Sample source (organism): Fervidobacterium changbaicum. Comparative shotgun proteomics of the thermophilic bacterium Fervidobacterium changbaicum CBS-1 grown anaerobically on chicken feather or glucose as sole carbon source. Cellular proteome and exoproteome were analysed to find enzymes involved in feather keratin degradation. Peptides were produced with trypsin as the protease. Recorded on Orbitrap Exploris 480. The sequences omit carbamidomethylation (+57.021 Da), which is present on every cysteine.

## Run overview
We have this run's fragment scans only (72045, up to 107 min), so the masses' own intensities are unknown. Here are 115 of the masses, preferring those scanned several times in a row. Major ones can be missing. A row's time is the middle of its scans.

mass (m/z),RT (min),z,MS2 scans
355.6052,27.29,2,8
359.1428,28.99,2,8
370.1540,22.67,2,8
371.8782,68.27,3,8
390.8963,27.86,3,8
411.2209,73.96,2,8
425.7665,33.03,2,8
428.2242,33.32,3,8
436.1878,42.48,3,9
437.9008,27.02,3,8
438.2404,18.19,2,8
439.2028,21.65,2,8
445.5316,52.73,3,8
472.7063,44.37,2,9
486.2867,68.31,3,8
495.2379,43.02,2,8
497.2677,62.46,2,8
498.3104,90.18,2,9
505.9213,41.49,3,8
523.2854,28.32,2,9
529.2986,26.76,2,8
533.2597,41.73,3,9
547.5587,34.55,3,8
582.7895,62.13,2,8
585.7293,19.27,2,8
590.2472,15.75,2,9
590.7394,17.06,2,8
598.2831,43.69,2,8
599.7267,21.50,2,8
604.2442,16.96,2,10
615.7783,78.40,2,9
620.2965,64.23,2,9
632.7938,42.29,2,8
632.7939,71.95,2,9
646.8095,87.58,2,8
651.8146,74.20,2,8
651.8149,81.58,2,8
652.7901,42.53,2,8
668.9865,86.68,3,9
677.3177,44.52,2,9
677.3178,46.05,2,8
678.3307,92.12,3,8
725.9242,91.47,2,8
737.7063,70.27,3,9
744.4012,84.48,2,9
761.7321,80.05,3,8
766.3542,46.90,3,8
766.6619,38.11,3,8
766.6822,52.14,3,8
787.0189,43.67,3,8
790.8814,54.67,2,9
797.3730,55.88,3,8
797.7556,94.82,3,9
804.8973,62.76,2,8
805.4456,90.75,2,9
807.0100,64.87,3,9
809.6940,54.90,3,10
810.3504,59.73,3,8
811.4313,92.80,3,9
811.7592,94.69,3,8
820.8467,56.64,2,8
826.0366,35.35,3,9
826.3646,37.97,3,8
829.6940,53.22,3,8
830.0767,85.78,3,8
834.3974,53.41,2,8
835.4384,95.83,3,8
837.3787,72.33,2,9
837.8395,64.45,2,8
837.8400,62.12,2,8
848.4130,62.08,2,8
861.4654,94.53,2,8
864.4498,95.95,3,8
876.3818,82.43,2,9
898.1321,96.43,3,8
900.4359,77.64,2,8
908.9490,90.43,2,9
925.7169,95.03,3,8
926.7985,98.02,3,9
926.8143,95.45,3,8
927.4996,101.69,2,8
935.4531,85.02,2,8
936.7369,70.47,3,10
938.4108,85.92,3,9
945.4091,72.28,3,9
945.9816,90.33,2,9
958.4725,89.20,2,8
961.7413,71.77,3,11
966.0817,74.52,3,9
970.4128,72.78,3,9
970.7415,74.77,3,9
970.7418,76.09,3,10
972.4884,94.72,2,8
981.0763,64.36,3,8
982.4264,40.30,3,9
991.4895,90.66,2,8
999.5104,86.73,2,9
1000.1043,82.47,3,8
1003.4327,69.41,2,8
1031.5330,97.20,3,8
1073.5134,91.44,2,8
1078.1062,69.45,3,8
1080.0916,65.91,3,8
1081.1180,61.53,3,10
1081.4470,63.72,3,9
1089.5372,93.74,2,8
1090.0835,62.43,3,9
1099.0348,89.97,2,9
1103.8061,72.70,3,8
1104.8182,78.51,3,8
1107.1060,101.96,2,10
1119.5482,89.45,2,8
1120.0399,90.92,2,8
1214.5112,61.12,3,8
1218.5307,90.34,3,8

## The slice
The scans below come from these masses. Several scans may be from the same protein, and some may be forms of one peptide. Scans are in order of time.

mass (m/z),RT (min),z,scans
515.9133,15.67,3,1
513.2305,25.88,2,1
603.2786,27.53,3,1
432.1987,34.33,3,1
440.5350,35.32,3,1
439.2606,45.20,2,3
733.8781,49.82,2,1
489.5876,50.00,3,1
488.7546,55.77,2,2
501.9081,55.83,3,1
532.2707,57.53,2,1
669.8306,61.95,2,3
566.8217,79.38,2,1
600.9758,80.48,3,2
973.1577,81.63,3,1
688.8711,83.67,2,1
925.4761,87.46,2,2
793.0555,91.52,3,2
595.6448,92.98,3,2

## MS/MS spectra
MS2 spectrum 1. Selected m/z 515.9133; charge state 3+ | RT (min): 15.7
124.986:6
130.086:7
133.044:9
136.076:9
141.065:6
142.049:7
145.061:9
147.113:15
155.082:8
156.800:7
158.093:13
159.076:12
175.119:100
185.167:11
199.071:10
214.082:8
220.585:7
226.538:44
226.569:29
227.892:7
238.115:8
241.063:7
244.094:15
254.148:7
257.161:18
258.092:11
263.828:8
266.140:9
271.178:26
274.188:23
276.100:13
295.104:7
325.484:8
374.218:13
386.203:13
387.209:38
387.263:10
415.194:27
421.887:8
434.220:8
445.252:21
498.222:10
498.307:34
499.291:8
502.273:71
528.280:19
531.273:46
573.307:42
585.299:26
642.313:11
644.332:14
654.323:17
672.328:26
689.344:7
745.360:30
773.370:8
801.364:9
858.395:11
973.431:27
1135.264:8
Assignment: REEIGSEGDAGAQAR, 99%
Peaks accounted for:
145.061,int GS
158.093,y1-NH3
175.119,y1
244.094,int GDA
374.218,y3
415.194,b3
445.252,y4
502.273,y5
528.280,b4
573.307,y6
585.299,b5
644.332,a6
654.323,b6-H2O
672.328,b6
745.360,y8
773.370,precursor(2+)
858.395,b8
973.431,b9

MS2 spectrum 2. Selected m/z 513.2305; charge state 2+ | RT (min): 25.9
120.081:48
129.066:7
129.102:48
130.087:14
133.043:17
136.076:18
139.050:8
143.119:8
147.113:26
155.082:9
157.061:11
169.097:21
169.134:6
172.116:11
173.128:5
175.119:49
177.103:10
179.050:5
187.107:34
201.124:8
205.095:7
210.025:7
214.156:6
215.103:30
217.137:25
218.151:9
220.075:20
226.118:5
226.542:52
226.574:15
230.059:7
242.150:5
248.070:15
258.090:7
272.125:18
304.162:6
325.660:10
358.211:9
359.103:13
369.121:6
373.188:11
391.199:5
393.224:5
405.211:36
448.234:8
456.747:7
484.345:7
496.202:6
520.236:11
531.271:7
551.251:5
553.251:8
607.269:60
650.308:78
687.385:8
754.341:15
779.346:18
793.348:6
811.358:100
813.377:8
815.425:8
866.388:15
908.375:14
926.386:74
Assignment: VDGFSDTER, 99%
Peaks accounted for:
120.081,imm(F)
175.119,y1
177.103,int GF-CO
187.107,a2
205.095,int GF
215.103,b2
272.125,b3
304.162,y2
405.211,y3
520.236,y4
607.269,y5
754.341,y6
793.348,y7-H2O
811.358,y7
908.375,y8-H2O
926.386,y8

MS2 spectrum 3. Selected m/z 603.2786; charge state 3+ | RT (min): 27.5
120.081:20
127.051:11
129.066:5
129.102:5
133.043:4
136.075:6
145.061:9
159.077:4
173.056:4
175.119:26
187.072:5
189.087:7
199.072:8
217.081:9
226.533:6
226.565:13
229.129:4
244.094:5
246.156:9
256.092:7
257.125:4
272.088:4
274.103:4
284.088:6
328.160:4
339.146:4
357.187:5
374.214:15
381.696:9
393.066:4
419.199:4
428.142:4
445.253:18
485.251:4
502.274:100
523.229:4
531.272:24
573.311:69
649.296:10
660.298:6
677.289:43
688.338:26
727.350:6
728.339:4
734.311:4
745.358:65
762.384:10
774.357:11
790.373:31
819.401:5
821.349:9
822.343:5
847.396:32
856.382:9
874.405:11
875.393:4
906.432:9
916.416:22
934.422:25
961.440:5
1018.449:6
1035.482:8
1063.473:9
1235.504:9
Compared with scan 1, this peptide measures about 262.10 Da heavier. The peaks in common include scan 1's y1, y3, y4, y5, y6 and y8. Moved by the same mass: that scan's b3 to 677.289 (b5 here), b4 to 790.373 (b6 here), b5 to 847.396 (b7 here), b6 to 934.422 (b8 here), b9 to 1235.504 (b11 here).
Assignment: FDREEIGSEGDAGAQAR, 99%
Peaks accounted for:
120.081,imm(F)
127.051,int GS-H2O
129.066,int AG
145.061,int GS
159.077,int EG-CO
173.056,int GD
175.119,y1
187.072,int EG
189.087,int SE-CO
199.072,int SE-H2O
217.081,int SE
229.129,y2-NH3
244.094,int GDA
246.156,y2
256.092,int GSE-H2O
257.125,int GAQ
274.103,int GSE
328.160,int AGAQ
339.146,b5(2+)
357.187,y3-NH3
374.214,y3
419.199,b3
445.253,y4
485.251,y5-NH3
502.274,y5
523.229,b9-H2O(2+)
573.311,y6
649.296,a5
677.289,b5
688.338,y7
727.350,y8-H2O
728.339,y8-NH3
745.358,y8
762.384,a6
790.373,b6
819.401,a7
847.396,b7
856.382,y9-H2O
874.405,y9
906.432,a8
916.416,b8-H2O
934.422,b8
961.440,y10
1018.449,y11
1063.473,b9
1235.504,b11

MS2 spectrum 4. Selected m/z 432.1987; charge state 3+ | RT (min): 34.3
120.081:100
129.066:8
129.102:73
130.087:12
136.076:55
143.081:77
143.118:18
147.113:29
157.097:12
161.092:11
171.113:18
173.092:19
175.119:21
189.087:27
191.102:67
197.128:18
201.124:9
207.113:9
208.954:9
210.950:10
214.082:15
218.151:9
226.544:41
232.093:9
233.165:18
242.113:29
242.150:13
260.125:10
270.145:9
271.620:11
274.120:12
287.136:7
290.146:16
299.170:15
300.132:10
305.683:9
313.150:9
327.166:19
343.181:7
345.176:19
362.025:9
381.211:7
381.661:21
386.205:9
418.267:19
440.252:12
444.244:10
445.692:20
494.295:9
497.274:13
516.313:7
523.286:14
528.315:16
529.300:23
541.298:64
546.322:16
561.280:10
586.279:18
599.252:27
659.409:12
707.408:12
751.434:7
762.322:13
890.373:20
Assignment: GSFIGAYGHDDR, 99%
Peaks accounted for:
120.081,imm(F)
136.076,imm(Y)
175.119,y1
242.150,int IGA
271.620,y4(2+)
274.120,b3-H2O
290.146,y2
300.132,y5(2+)
381.661,y6(2+)
445.692,y8(2+)
599.252,y5
762.322,y6
890.373,y8

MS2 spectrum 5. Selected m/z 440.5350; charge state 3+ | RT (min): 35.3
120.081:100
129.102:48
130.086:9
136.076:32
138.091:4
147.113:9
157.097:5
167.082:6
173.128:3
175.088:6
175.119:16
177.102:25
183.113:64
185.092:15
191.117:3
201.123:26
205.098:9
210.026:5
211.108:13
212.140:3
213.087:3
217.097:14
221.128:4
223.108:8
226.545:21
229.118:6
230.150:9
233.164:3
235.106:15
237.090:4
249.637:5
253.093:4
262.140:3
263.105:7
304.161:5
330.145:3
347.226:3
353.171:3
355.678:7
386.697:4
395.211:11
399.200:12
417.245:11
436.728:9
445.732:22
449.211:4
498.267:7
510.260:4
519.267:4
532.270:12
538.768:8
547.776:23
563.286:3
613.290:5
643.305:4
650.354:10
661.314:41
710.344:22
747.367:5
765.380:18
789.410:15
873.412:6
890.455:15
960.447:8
Assignment: FDPSYPDVHDK, 99%
Peaks accounted for:
120.081,imm(F)
129.102,y1-H2O
130.086,y1-NH3
136.076,imm(Y)
147.113,y1
235.106,a2
249.637,y4(2+)
262.140,y2
263.105,b2
353.171,y9(3+)
355.678,y6(2+)
399.200,y3
449.211,int PDVH
498.267,y4
613.290,y5
710.344,y6
873.412,y7
960.447,y8

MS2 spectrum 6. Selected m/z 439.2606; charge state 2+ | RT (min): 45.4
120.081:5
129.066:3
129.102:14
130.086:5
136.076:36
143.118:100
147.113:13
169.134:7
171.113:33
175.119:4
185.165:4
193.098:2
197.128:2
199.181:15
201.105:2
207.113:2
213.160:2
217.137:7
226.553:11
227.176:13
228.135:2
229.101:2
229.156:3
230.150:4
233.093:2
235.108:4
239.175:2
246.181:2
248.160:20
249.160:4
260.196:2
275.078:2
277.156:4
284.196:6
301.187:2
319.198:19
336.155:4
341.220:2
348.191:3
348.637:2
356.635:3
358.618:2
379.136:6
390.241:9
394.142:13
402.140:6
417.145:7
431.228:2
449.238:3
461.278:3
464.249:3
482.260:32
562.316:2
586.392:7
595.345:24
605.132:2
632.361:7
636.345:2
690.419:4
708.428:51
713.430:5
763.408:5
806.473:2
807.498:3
Assignment: AGYGVALVK, 90%
Peaks accounted for:
129.066,b2
129.102,y1-H2O
130.086,y1-NH3
136.076,imm(Y)
147.113,y1
229.156,y2-NH3
246.181,y2
586.392,y6
806.473,y8
Probable co-eluting peptide: AVLLYATK [z=2] - b2 171.113, y2 248.160, b3 284.196, y3 319.198, y4 482.260, y5 595.345, y6 708.428, y7 807.498

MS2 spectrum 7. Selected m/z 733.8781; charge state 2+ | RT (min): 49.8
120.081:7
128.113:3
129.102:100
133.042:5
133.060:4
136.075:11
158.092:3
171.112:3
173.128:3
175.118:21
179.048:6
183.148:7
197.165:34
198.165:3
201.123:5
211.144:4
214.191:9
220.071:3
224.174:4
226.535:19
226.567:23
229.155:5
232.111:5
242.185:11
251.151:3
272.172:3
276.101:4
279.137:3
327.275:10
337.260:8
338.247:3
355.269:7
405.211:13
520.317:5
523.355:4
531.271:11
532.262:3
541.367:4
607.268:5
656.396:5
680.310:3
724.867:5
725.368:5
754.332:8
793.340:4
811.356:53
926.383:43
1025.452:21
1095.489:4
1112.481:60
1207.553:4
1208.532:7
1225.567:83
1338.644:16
Compared with scan 2, this peptide measures about 441.30 Da heavier. Recurring here: that scan's y1, y3, y5, y6, y7 and y8. Shifted by that mass: scan 2's b2 to 656.396 (b6 here).
Assignment: KILSVDGFSDTER, 99%
Peaks accounted for:
120.081,imm(F)
158.092,y1-NH3
173.128,int LS-CO
175.118,y1
201.123,int LS
214.191,a2
224.174,b2-H2O
242.185,b2
327.275,a3
337.260,b3-H2O
338.247,b3-NH3
355.269,b3
405.211,y3
523.355,b5-H2O
541.367,b5
607.268,y5
656.396,b6
724.867,precursor-H2O(2+)
725.368,precursor-NH3(2+)
754.332,y6
793.340,y7-H2O
811.356,y7
926.383,y8
1025.452,y9
1112.481,y10
1207.553,y11-H2O
1208.532,y11-NH3
1225.567,y11
1338.644,y12

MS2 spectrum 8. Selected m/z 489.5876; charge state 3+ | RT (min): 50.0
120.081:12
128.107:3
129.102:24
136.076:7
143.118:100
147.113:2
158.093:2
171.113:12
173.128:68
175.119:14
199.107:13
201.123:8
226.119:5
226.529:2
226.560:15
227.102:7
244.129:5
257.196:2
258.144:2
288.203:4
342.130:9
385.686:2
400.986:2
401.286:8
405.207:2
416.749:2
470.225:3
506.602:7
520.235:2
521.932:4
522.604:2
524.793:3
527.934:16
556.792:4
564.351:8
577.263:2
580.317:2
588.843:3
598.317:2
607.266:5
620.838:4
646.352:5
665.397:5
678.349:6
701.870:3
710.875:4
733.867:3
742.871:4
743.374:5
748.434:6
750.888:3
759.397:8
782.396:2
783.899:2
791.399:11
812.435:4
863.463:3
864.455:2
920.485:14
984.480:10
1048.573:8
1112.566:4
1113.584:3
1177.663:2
Same neutral mass as scan 7, at another charge and at about the same time. The peaks in common include scan 7's y1, y3 and y5.
Assignment: KILSVDGFSDTER, 90%
Peaks accounted for:
120.081,imm(F)
158.093,y1-NH3
175.119,y1
405.207,y3
520.235,y4
607.266,y5

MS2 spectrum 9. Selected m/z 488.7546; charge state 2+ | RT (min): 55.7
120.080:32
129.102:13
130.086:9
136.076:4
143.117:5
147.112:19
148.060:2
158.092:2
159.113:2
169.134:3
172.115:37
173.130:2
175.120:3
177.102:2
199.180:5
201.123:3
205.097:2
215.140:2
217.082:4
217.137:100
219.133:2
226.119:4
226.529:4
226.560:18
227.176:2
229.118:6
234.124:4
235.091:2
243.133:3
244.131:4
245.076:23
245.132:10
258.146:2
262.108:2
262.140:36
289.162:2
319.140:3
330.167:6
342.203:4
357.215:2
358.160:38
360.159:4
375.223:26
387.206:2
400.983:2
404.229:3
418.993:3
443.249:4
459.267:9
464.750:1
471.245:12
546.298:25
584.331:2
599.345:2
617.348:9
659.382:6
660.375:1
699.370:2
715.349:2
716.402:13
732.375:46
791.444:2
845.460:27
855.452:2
Assignment: MLDEIIDK, 99%
Peaks accounted for:
129.102,y1-H2O
130.086,y1-NH3
147.112,y1
199.180,int II-CO
201.123,int LD-CO
215.140,int EI-CO
217.082,int DE-CO
217.137,a2
227.176,int II
229.118,int LD
243.133,int EI
244.131,y2-H2O
245.076,int DE
245.132,b2
262.140,y2
342.203,int IID
357.215,y3-H2O
358.160,int LDE
360.159,b3
375.223,y3
471.245,int LDEI
599.345,y5-H2O
617.348,y5
715.349,y6-NH3
732.375,y6
845.460,y7

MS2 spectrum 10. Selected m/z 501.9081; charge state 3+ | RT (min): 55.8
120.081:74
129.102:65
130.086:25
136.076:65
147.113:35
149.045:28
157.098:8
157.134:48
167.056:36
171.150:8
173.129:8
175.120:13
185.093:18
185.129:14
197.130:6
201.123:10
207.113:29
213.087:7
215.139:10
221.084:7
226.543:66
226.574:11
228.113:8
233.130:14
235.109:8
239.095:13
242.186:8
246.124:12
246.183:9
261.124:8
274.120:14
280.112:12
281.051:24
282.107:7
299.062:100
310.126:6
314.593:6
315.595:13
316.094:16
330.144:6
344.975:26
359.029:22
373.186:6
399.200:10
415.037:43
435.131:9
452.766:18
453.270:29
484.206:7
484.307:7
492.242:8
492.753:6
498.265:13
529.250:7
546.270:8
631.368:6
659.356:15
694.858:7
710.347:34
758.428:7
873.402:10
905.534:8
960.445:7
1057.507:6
Relative to scan 5, this peptide measures about 184.12 Da heavier. The peaks in common include that scan's y1, y3, y4, y6, y7 and y8.
Assignment: ALFDPSYPDVHDK, 99%
Peaks accounted for:
120.081,imm(F)
129.102,y1-H2O
130.086,y1-NH3
136.076,imm(Y)
147.113,y1
157.134,a2
185.129,b2
399.200,y3
498.265,y4
529.250,y9(2+)
710.347,y6
873.402,y7
960.445,y8
1057.507,y9

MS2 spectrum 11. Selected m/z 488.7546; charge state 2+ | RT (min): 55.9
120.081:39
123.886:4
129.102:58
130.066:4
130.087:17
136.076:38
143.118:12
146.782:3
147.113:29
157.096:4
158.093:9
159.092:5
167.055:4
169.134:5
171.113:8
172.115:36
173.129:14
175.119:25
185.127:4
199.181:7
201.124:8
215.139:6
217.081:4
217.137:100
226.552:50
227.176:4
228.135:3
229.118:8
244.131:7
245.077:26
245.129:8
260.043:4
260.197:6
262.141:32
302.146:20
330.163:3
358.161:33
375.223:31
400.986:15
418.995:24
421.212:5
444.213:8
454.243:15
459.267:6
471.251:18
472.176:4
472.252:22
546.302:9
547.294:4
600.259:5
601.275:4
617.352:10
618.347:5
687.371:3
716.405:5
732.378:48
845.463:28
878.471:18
The same precursor as scan 9 and at about the same time. The peaks in common include that scan's b2, y1, y2, y3, y5, y6 and y7.
Assignment: MLDEIIDK, 99%
Peaks accounted for:
129.102,y1-H2O
130.087,y1-NH3
147.113,y1
217.137,a2
244.131,y2-H2O
245.129,b2
262.141,y2
358.161,int LDE
375.223,y3
617.352,y5
732.378,y6
845.463,y7

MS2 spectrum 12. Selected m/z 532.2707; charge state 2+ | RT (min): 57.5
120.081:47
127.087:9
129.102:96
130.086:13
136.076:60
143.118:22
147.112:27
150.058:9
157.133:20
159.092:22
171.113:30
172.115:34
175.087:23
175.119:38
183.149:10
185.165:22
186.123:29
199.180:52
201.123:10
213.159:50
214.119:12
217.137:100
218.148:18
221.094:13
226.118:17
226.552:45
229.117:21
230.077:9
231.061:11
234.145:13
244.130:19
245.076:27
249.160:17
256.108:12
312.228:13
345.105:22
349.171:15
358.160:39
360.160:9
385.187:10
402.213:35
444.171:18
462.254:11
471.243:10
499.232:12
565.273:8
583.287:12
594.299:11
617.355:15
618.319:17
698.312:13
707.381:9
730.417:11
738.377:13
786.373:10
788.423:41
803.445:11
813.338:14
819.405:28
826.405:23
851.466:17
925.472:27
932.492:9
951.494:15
Against scan 9, the neutral mass is about 87.03 Da heavier. The peaks in common include that scan's b3. Shifted by that mass: scan 9's y1 to 234.145 (y2 here), y2 to 349.171 (y3 here), y3 to 462.254 (y4 here), y6 to 819.405 (y7 here), y7 to 932.492 (y8 here).
Assignment: MLDEIIDKS, 85%
Peaks accounted for:
217.137,a2
234.145,y2
349.171,y3
360.160,b3
462.254,y4
819.405,y7
932.492,y8

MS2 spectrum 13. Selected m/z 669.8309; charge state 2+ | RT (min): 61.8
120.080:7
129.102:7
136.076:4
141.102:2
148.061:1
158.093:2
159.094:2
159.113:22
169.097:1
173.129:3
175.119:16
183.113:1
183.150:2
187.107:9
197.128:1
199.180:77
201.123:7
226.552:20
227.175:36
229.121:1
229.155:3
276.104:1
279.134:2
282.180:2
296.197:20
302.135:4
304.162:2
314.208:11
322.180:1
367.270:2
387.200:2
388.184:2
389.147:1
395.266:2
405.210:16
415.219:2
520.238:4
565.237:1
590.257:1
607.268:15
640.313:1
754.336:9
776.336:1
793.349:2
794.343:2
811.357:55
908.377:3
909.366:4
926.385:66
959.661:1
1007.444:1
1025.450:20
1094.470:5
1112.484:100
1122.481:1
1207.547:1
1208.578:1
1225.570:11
Compared with scan 8, the neutral mass is about 128.09 Da lighter. The peaks in common include that scan's y1, y3, y4 and y5.
Assignment: ILSVDGFSDTER, 99%
Peaks accounted for:
120.080,imm(F)
158.093,y1-NH3
159.113,int SV-CO
169.097,int SV-H2O
173.129,int LS-CO
175.119,y1
183.113,int LS-H2O
187.107,int SV
199.180,a2
201.123,int LS
227.175,b2
296.197,b3-H2O
302.135,int SVD
304.162,y2
314.208,b3
387.200,y3-H2O
388.184,y3-NH3
395.266,b4-H2O
405.210,y3
415.219,int LSVD
520.238,y4
607.268,y5
754.336,y6
793.349,y7-H2O
811.357,y7
908.377,y8-H2O
909.366,y8-NH3
926.385,y8
1007.444,y9-H2O
1025.450,y9
1094.470,y10-H2O
1112.484,y10
1225.570,y11

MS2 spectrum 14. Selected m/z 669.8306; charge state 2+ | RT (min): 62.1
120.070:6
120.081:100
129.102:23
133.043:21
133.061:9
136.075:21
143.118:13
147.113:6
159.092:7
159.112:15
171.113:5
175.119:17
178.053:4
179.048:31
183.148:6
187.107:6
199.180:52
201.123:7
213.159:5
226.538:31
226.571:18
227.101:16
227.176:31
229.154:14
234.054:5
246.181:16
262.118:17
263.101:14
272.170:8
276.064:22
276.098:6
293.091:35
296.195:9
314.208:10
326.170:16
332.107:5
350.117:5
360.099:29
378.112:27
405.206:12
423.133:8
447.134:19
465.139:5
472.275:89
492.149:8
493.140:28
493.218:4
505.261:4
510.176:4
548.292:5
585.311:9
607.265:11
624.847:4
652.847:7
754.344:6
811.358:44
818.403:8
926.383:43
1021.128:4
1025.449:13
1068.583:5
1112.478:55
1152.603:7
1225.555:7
Same precursor as scan 13 and at about the same time. Recurring here: that scan's y3, y5, y6, y7, y8, y9, y10 and y11.
Assignment: ILSVDGFSDTER, 99%
Peaks accounted for:
120.081,imm(F)
175.119,y1
199.180,a2
227.176,b2
296.195,b3-H2O
314.208,b3
405.206,y3
607.265,y5
754.344,y6
811.358,y7
926.383,y8
1025.449,y9
1112.478,y10
1225.555,y11

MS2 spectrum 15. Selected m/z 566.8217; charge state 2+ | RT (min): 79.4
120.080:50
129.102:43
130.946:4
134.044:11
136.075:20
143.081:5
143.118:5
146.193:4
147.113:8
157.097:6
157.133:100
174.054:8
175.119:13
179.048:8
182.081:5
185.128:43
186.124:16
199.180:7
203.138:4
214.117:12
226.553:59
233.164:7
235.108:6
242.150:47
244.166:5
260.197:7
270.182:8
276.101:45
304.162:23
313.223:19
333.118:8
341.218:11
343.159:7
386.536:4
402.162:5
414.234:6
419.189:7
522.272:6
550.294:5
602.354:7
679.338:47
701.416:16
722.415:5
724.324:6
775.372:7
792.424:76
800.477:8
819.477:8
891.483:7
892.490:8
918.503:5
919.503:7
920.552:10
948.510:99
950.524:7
Assignment: AIGVILFDRE, 50% or ALGVILFDRE, 50%
Leucine and isoleucine cannot be told apart here.
Peaks accounted for (best match):
120.080,imm(F)
129.102,int GV-CO
157.097,int GV
157.133,a2
185.128,b2
242.150,b3
270.182,int IGV
304.162,y2
313.223,a4
341.218,b4
402.162,y3-NH3
419.189,y3
679.338,y5
792.424,y6
891.483,y7
892.490,y7 isotope
948.510,y8

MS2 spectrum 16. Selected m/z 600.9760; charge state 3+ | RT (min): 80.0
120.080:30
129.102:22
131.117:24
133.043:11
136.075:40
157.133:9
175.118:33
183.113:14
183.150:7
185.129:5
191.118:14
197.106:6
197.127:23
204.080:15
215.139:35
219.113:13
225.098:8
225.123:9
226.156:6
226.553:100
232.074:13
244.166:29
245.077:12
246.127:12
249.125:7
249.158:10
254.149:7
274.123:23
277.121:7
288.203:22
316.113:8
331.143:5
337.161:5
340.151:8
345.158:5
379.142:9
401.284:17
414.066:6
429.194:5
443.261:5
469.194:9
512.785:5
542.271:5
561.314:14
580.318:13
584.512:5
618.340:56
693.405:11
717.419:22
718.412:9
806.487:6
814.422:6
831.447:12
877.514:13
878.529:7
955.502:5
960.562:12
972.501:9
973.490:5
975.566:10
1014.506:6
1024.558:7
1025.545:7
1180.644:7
Assignment: ICAFEGVM(+15.99)ALLHAQPK, 99%
Peaks accounted for:
120.080,imm(F)
129.102,y1-H2O
133.043,imm(C(cam))
226.156,y2-H2O
244.166,y2
246.127,a2
274.123,b2
345.158,b3
443.261,y4
512.785,y9(2+)
580.318,y5
693.405,y6
806.487,y7
877.514,y8
960.562,y9-CH4SO
1024.558,y9
1180.644,y11

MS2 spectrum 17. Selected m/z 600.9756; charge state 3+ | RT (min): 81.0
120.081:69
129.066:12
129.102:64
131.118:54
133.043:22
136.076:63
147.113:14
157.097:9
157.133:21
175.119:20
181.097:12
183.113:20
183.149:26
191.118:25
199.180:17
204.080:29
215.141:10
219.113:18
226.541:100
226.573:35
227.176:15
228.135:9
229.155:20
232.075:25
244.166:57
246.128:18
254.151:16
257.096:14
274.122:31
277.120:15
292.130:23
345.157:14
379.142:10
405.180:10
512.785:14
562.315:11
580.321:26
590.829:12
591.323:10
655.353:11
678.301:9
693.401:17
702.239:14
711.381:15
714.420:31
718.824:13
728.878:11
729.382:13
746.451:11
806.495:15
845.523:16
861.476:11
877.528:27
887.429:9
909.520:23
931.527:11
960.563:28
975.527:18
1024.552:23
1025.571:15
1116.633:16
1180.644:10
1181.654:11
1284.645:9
The same precursor as scan 16. The peaks in common include scan 16's y2, y5, y6, y7, y8, y9, y9(2+) and y11.
Assignment: ICAFEGVM(+15.99)ALLHAQPK, 99%
Peaks accounted for:
120.081,imm(F)
129.102,y1-H2O
133.043,imm(C(cam))
147.113,y1
244.166,y2
246.128,a2
274.122,b2
345.157,b3
379.142,int CAF
405.180,int AFEG
512.785,y9(2+)
562.315,y10(2+)
580.321,y5
590.829,y11(2+)
655.353,y12(2+)
678.301,b6
693.401,y6
728.878,y13(2+)
729.382,y13(2+) isotope
806.495,y7
877.528,y8
960.563,y9-CH4SO
1024.552,y9
1180.644,y11
1181.654,y11 isotope

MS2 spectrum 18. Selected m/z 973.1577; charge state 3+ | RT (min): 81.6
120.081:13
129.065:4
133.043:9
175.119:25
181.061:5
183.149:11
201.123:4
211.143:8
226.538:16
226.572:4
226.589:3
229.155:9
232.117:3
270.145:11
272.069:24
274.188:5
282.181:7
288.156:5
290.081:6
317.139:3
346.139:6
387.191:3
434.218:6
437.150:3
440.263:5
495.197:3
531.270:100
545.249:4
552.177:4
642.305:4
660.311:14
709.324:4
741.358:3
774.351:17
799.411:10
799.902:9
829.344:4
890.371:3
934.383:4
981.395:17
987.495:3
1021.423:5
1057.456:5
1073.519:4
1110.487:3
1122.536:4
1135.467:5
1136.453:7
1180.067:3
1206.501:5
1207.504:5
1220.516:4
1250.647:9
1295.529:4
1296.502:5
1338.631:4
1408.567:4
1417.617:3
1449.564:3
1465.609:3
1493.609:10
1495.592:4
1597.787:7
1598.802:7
Assignment: STVLSADVTALFDPSYPDVHDKQNVAK, 55%
Peaks accounted for:
120.081,imm(F)
201.123,y2-NH3
270.145,b3-H2O
288.156,b3
799.411,y14(2+)
1180.067,b22(2+)
1250.647,y11
1597.787,y14
1598.802,y14 isotope

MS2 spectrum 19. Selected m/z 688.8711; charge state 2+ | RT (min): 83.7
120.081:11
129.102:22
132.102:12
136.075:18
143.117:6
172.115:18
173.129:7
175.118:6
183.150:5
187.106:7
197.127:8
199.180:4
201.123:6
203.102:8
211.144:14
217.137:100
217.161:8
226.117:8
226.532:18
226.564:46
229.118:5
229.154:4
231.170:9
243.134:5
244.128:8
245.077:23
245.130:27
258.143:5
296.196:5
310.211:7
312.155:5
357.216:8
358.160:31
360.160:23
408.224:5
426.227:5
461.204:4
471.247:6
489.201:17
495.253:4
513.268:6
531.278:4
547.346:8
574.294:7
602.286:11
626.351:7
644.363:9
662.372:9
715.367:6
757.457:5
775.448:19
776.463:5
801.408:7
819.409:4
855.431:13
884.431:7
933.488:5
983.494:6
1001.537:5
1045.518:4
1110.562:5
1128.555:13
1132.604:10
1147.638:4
Relative to scan 12, this peptide measures about 313.20 Da heavier. Recurring here: that scan's b3. Moved by the same mass: that scan's y2 to 547.346 (y5 here), y3 to 662.372 (y6 here), y4 to 775.448 (y7 here), y7 to 1132.604 (y10 here).
Assignment: MLDEIIDKSTVL, 99%
Peaks accounted for:
132.102,y1
217.137,a2
231.170,y2
245.130,b2
357.216,int IDK
358.160,int LDE
360.160,b3
461.204,a4
471.247,int LDEI
489.201,b4
547.346,y5
602.286,b5
644.363,y6-H2O
662.372,y6
715.367,b6
757.457,y7-H2O
775.448,y7
1045.518,b9
1128.555,b10-H2O
1132.604,y10

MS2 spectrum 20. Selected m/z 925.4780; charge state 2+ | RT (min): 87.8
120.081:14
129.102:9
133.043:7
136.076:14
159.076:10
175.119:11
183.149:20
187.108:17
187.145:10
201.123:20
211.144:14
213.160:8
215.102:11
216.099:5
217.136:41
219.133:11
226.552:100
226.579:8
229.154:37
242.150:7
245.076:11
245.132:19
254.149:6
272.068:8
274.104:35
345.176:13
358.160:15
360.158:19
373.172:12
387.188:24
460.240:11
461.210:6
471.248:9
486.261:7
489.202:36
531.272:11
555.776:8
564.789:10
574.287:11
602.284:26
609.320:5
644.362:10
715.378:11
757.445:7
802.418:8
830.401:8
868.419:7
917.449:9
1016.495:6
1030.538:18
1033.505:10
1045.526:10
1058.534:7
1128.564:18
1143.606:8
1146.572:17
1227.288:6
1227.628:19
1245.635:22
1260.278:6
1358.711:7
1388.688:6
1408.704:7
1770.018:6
Relative to scan 19, the neutral mass is about 473.21 Da heavier. Recurring here: that scan's b2, b3, b4, b5, b6 and b9.
Assignment: MLDEIIDKSTVLSADVT, 99%
Peaks accounted for:
201.123,y2-H2O
217.136,a2
219.133,y2
245.132,b2
274.104,int SAD
358.160,int LDE
360.158,b3
373.172,int SADV
387.188,y4-H2O
461.210,a4
471.248,int LDEI
489.202,b4
564.789,b10-H2O(2+)
574.287,a5
602.284,b5
715.378,b6
830.401,b7
1045.526,b9
1128.564,b10-H2O
1146.572,b10
1227.628,b11-H2O
1245.635,b11
1358.711,b12

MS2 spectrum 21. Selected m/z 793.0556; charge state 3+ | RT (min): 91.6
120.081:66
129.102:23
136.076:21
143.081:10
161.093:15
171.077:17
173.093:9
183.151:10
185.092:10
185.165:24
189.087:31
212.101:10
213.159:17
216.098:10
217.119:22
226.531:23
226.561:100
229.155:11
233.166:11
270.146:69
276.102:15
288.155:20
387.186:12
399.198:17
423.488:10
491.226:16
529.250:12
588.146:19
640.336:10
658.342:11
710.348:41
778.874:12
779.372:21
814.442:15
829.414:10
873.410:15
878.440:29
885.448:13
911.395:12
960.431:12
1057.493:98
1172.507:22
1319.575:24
Against scan 10, the neutral mass is about 873.44 Da heavier. Recurring here: scan 10's y3, y6, y7, y8, y9 and y9(2+).
Assignment: STVLSADVTALFDPSYPDVHDK, 90%
Peaks accounted for:
120.081,imm(F)
129.102,y1-H2O
136.076,imm(Y)
161.093,a2
171.077,b2-H2O
173.093,int TA
185.092,int PS
185.165,int VL-CO
189.087,b2
213.159,int VL
270.146,b3-H2O
288.155,b3
387.186,int LSAD
399.198,y3
529.250,y9(2+)
710.348,y6
873.410,y7
960.431,y8
1057.493,y9
1172.507,y10
1319.575,y11

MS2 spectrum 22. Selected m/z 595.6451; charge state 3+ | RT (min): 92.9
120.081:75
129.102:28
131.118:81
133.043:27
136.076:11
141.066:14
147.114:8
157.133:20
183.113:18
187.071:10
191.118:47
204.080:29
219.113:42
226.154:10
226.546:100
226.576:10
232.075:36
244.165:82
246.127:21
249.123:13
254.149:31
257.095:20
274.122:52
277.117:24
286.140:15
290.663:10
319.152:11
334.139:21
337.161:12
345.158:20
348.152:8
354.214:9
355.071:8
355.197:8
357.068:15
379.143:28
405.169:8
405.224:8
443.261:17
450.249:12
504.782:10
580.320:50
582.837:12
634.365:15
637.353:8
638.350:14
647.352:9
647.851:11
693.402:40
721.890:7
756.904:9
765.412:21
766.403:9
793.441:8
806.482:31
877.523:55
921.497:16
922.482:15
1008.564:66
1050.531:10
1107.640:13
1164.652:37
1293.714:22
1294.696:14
Against scan 17, this peptide measures about 15.99 Da lighter. The peaks in common include that scan's b2, b3, y1, y2, y5, y6, y7 and y8. Moved by the same mass, divided by the ion's charge: that scan's y9 to 1008.564, y9(2+) to 504.782, y11 to 1164.652, y11(2+) to 582.837, y12(2+) to 647.352.
Assignment: ICAFEGVMALLHAQPK, 99%
Peaks accounted for:
120.081,imm(F)
129.102,y1-H2O
133.043,imm(C(cam))
147.114,y1
187.071,int EG
191.118,int AF-CO
204.080,int CA-CO
219.113,int AF
226.154,y2-H2O
232.075,int CA
244.165,y2
246.127,a2
249.123,int FE-CO
274.122,b2
277.117,int FE
286.140,int EGV
290.663,y5(2+)
334.139,int FEG
337.161,int HAQ
345.158,b3
348.152,int AFE
354.214,y3-H2O
355.197,y3-NH3
379.143,int CAF
443.261,y4
504.782,y9(2+)
580.320,y5
582.837,y11(2+)
638.350,y12-H2O(2+)
647.352,y12(2+)
647.851,y12(2+) isotope
693.402,y6
806.482,y7
877.523,y8
1008.564,y9
1107.640,y10
1164.652,y11

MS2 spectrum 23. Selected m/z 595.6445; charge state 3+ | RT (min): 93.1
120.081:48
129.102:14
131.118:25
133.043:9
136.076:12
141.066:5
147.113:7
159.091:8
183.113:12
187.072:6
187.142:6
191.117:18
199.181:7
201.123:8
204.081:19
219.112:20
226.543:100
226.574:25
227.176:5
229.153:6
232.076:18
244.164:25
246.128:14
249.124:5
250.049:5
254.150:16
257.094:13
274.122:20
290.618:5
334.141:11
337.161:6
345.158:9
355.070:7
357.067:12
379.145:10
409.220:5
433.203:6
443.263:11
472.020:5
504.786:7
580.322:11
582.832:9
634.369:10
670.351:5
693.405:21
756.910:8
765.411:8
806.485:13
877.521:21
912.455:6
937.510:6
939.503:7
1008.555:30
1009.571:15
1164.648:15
The same precursor as scan 22 and at about the same time. Shared peaks include that scan's y5, y6, y7, y8, y9, y9(2+), y11 and y11(2+).
Assignment: ICAFEGVMALLHAQPK, 99%
Peaks accounted for:
120.081,imm(F)
129.102,y1-H2O
133.043,imm(C(cam))
147.113,y1
244.164,y2
246.128,a2
274.122,b2
334.141,int FEG
337.161,int HAQ
345.158,b3
379.145,int CAF
443.263,y4
504.786,y9(2+)
580.322,y5
582.832,y11(2+)
693.405,y6
806.485,y7
877.521,y8
1008.555,y9
1164.648,y11

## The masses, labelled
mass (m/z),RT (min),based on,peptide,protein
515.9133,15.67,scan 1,REEIGSEGDAGAQAR,M18 family aminopeptidase (A0ABX5QQN0)
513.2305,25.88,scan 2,VDGFSDTER,M18 family aminopeptidase (A0ABX5QQN0)
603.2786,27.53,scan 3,FDREEIGSEGDAGAQAR,M18 family aminopeptidase (A0ABX5QQN0)
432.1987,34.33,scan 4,GSFIGAYGHDDR,M18 family aminopeptidase (A0ABX5QQN0)
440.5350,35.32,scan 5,FDPSYPDVHDK,M18 family aminopeptidase (A0ABX5QQN0)
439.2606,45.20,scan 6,AGYGVALVK,M18 family aminopeptidase (A0ABX5QQN0)
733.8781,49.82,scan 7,KILSVDGFSDTER,M18 family aminopeptidase (A0ABX5QQN0)
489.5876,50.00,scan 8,KILSVDGFSDTER,M18 family aminopeptidase (A0ABX5QQN0)
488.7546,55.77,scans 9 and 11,MLDEIIDK,M18 family aminopeptidase (A0ABX5QQN0)
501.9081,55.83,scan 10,ALFDPSYPDVHDK,M18 family aminopeptidase (A0ABX5QQN0)
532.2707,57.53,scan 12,MLDEIIDKS,M18 family aminopeptidase (A0ABX5QQN0)
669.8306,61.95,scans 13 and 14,ILSVDGFSDTER,M18 family aminopeptidase (A0ABX5QQN0)
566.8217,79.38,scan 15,AIGVILFDRE (I or L uncertain),M18 family aminopeptidase (A0ABX5QQN0)
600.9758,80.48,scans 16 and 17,ICAFEGVM(+15.99)ALLHAQPK,M18 family aminopeptidase (A0ABX5QQN0)
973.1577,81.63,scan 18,STVLSADVTALFDPSYPDVHDKQNVAK (uncertain),"M18 family aminopeptidase (A0ABX5QQN0), if the peptide is right"
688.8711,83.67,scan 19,MLDEIIDKSTVL,M18 family aminopeptidase (A0ABX5QQN0)
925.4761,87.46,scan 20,MLDEIIDKSTVLSADVT,M18 family aminopeptidase (A0ABX5QQN0)
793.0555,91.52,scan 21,STVLSADVTALFDPSYPDVHDK,M18 family aminopeptidase (A0ABX5QQN0)
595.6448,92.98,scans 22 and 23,ICAFEGVMALLHAQPK,M18 family aminopeptidase (A0ABX5QQN0)

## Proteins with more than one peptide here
- Scans 1, 2, 3, 4, 5, 6, 7, 8, 9, 10, 11, 12, 13, 14, 15, 16, 17, 19, 20, 21, 22 and 23: 16 peptides of M18 family aminopeptidase (CBS1_02125, A0ABX5QQN0). These scans cover residues 236-263, 266-288, 296-338 and 344-352 of its 447 residues. Scan 18 may belong here too.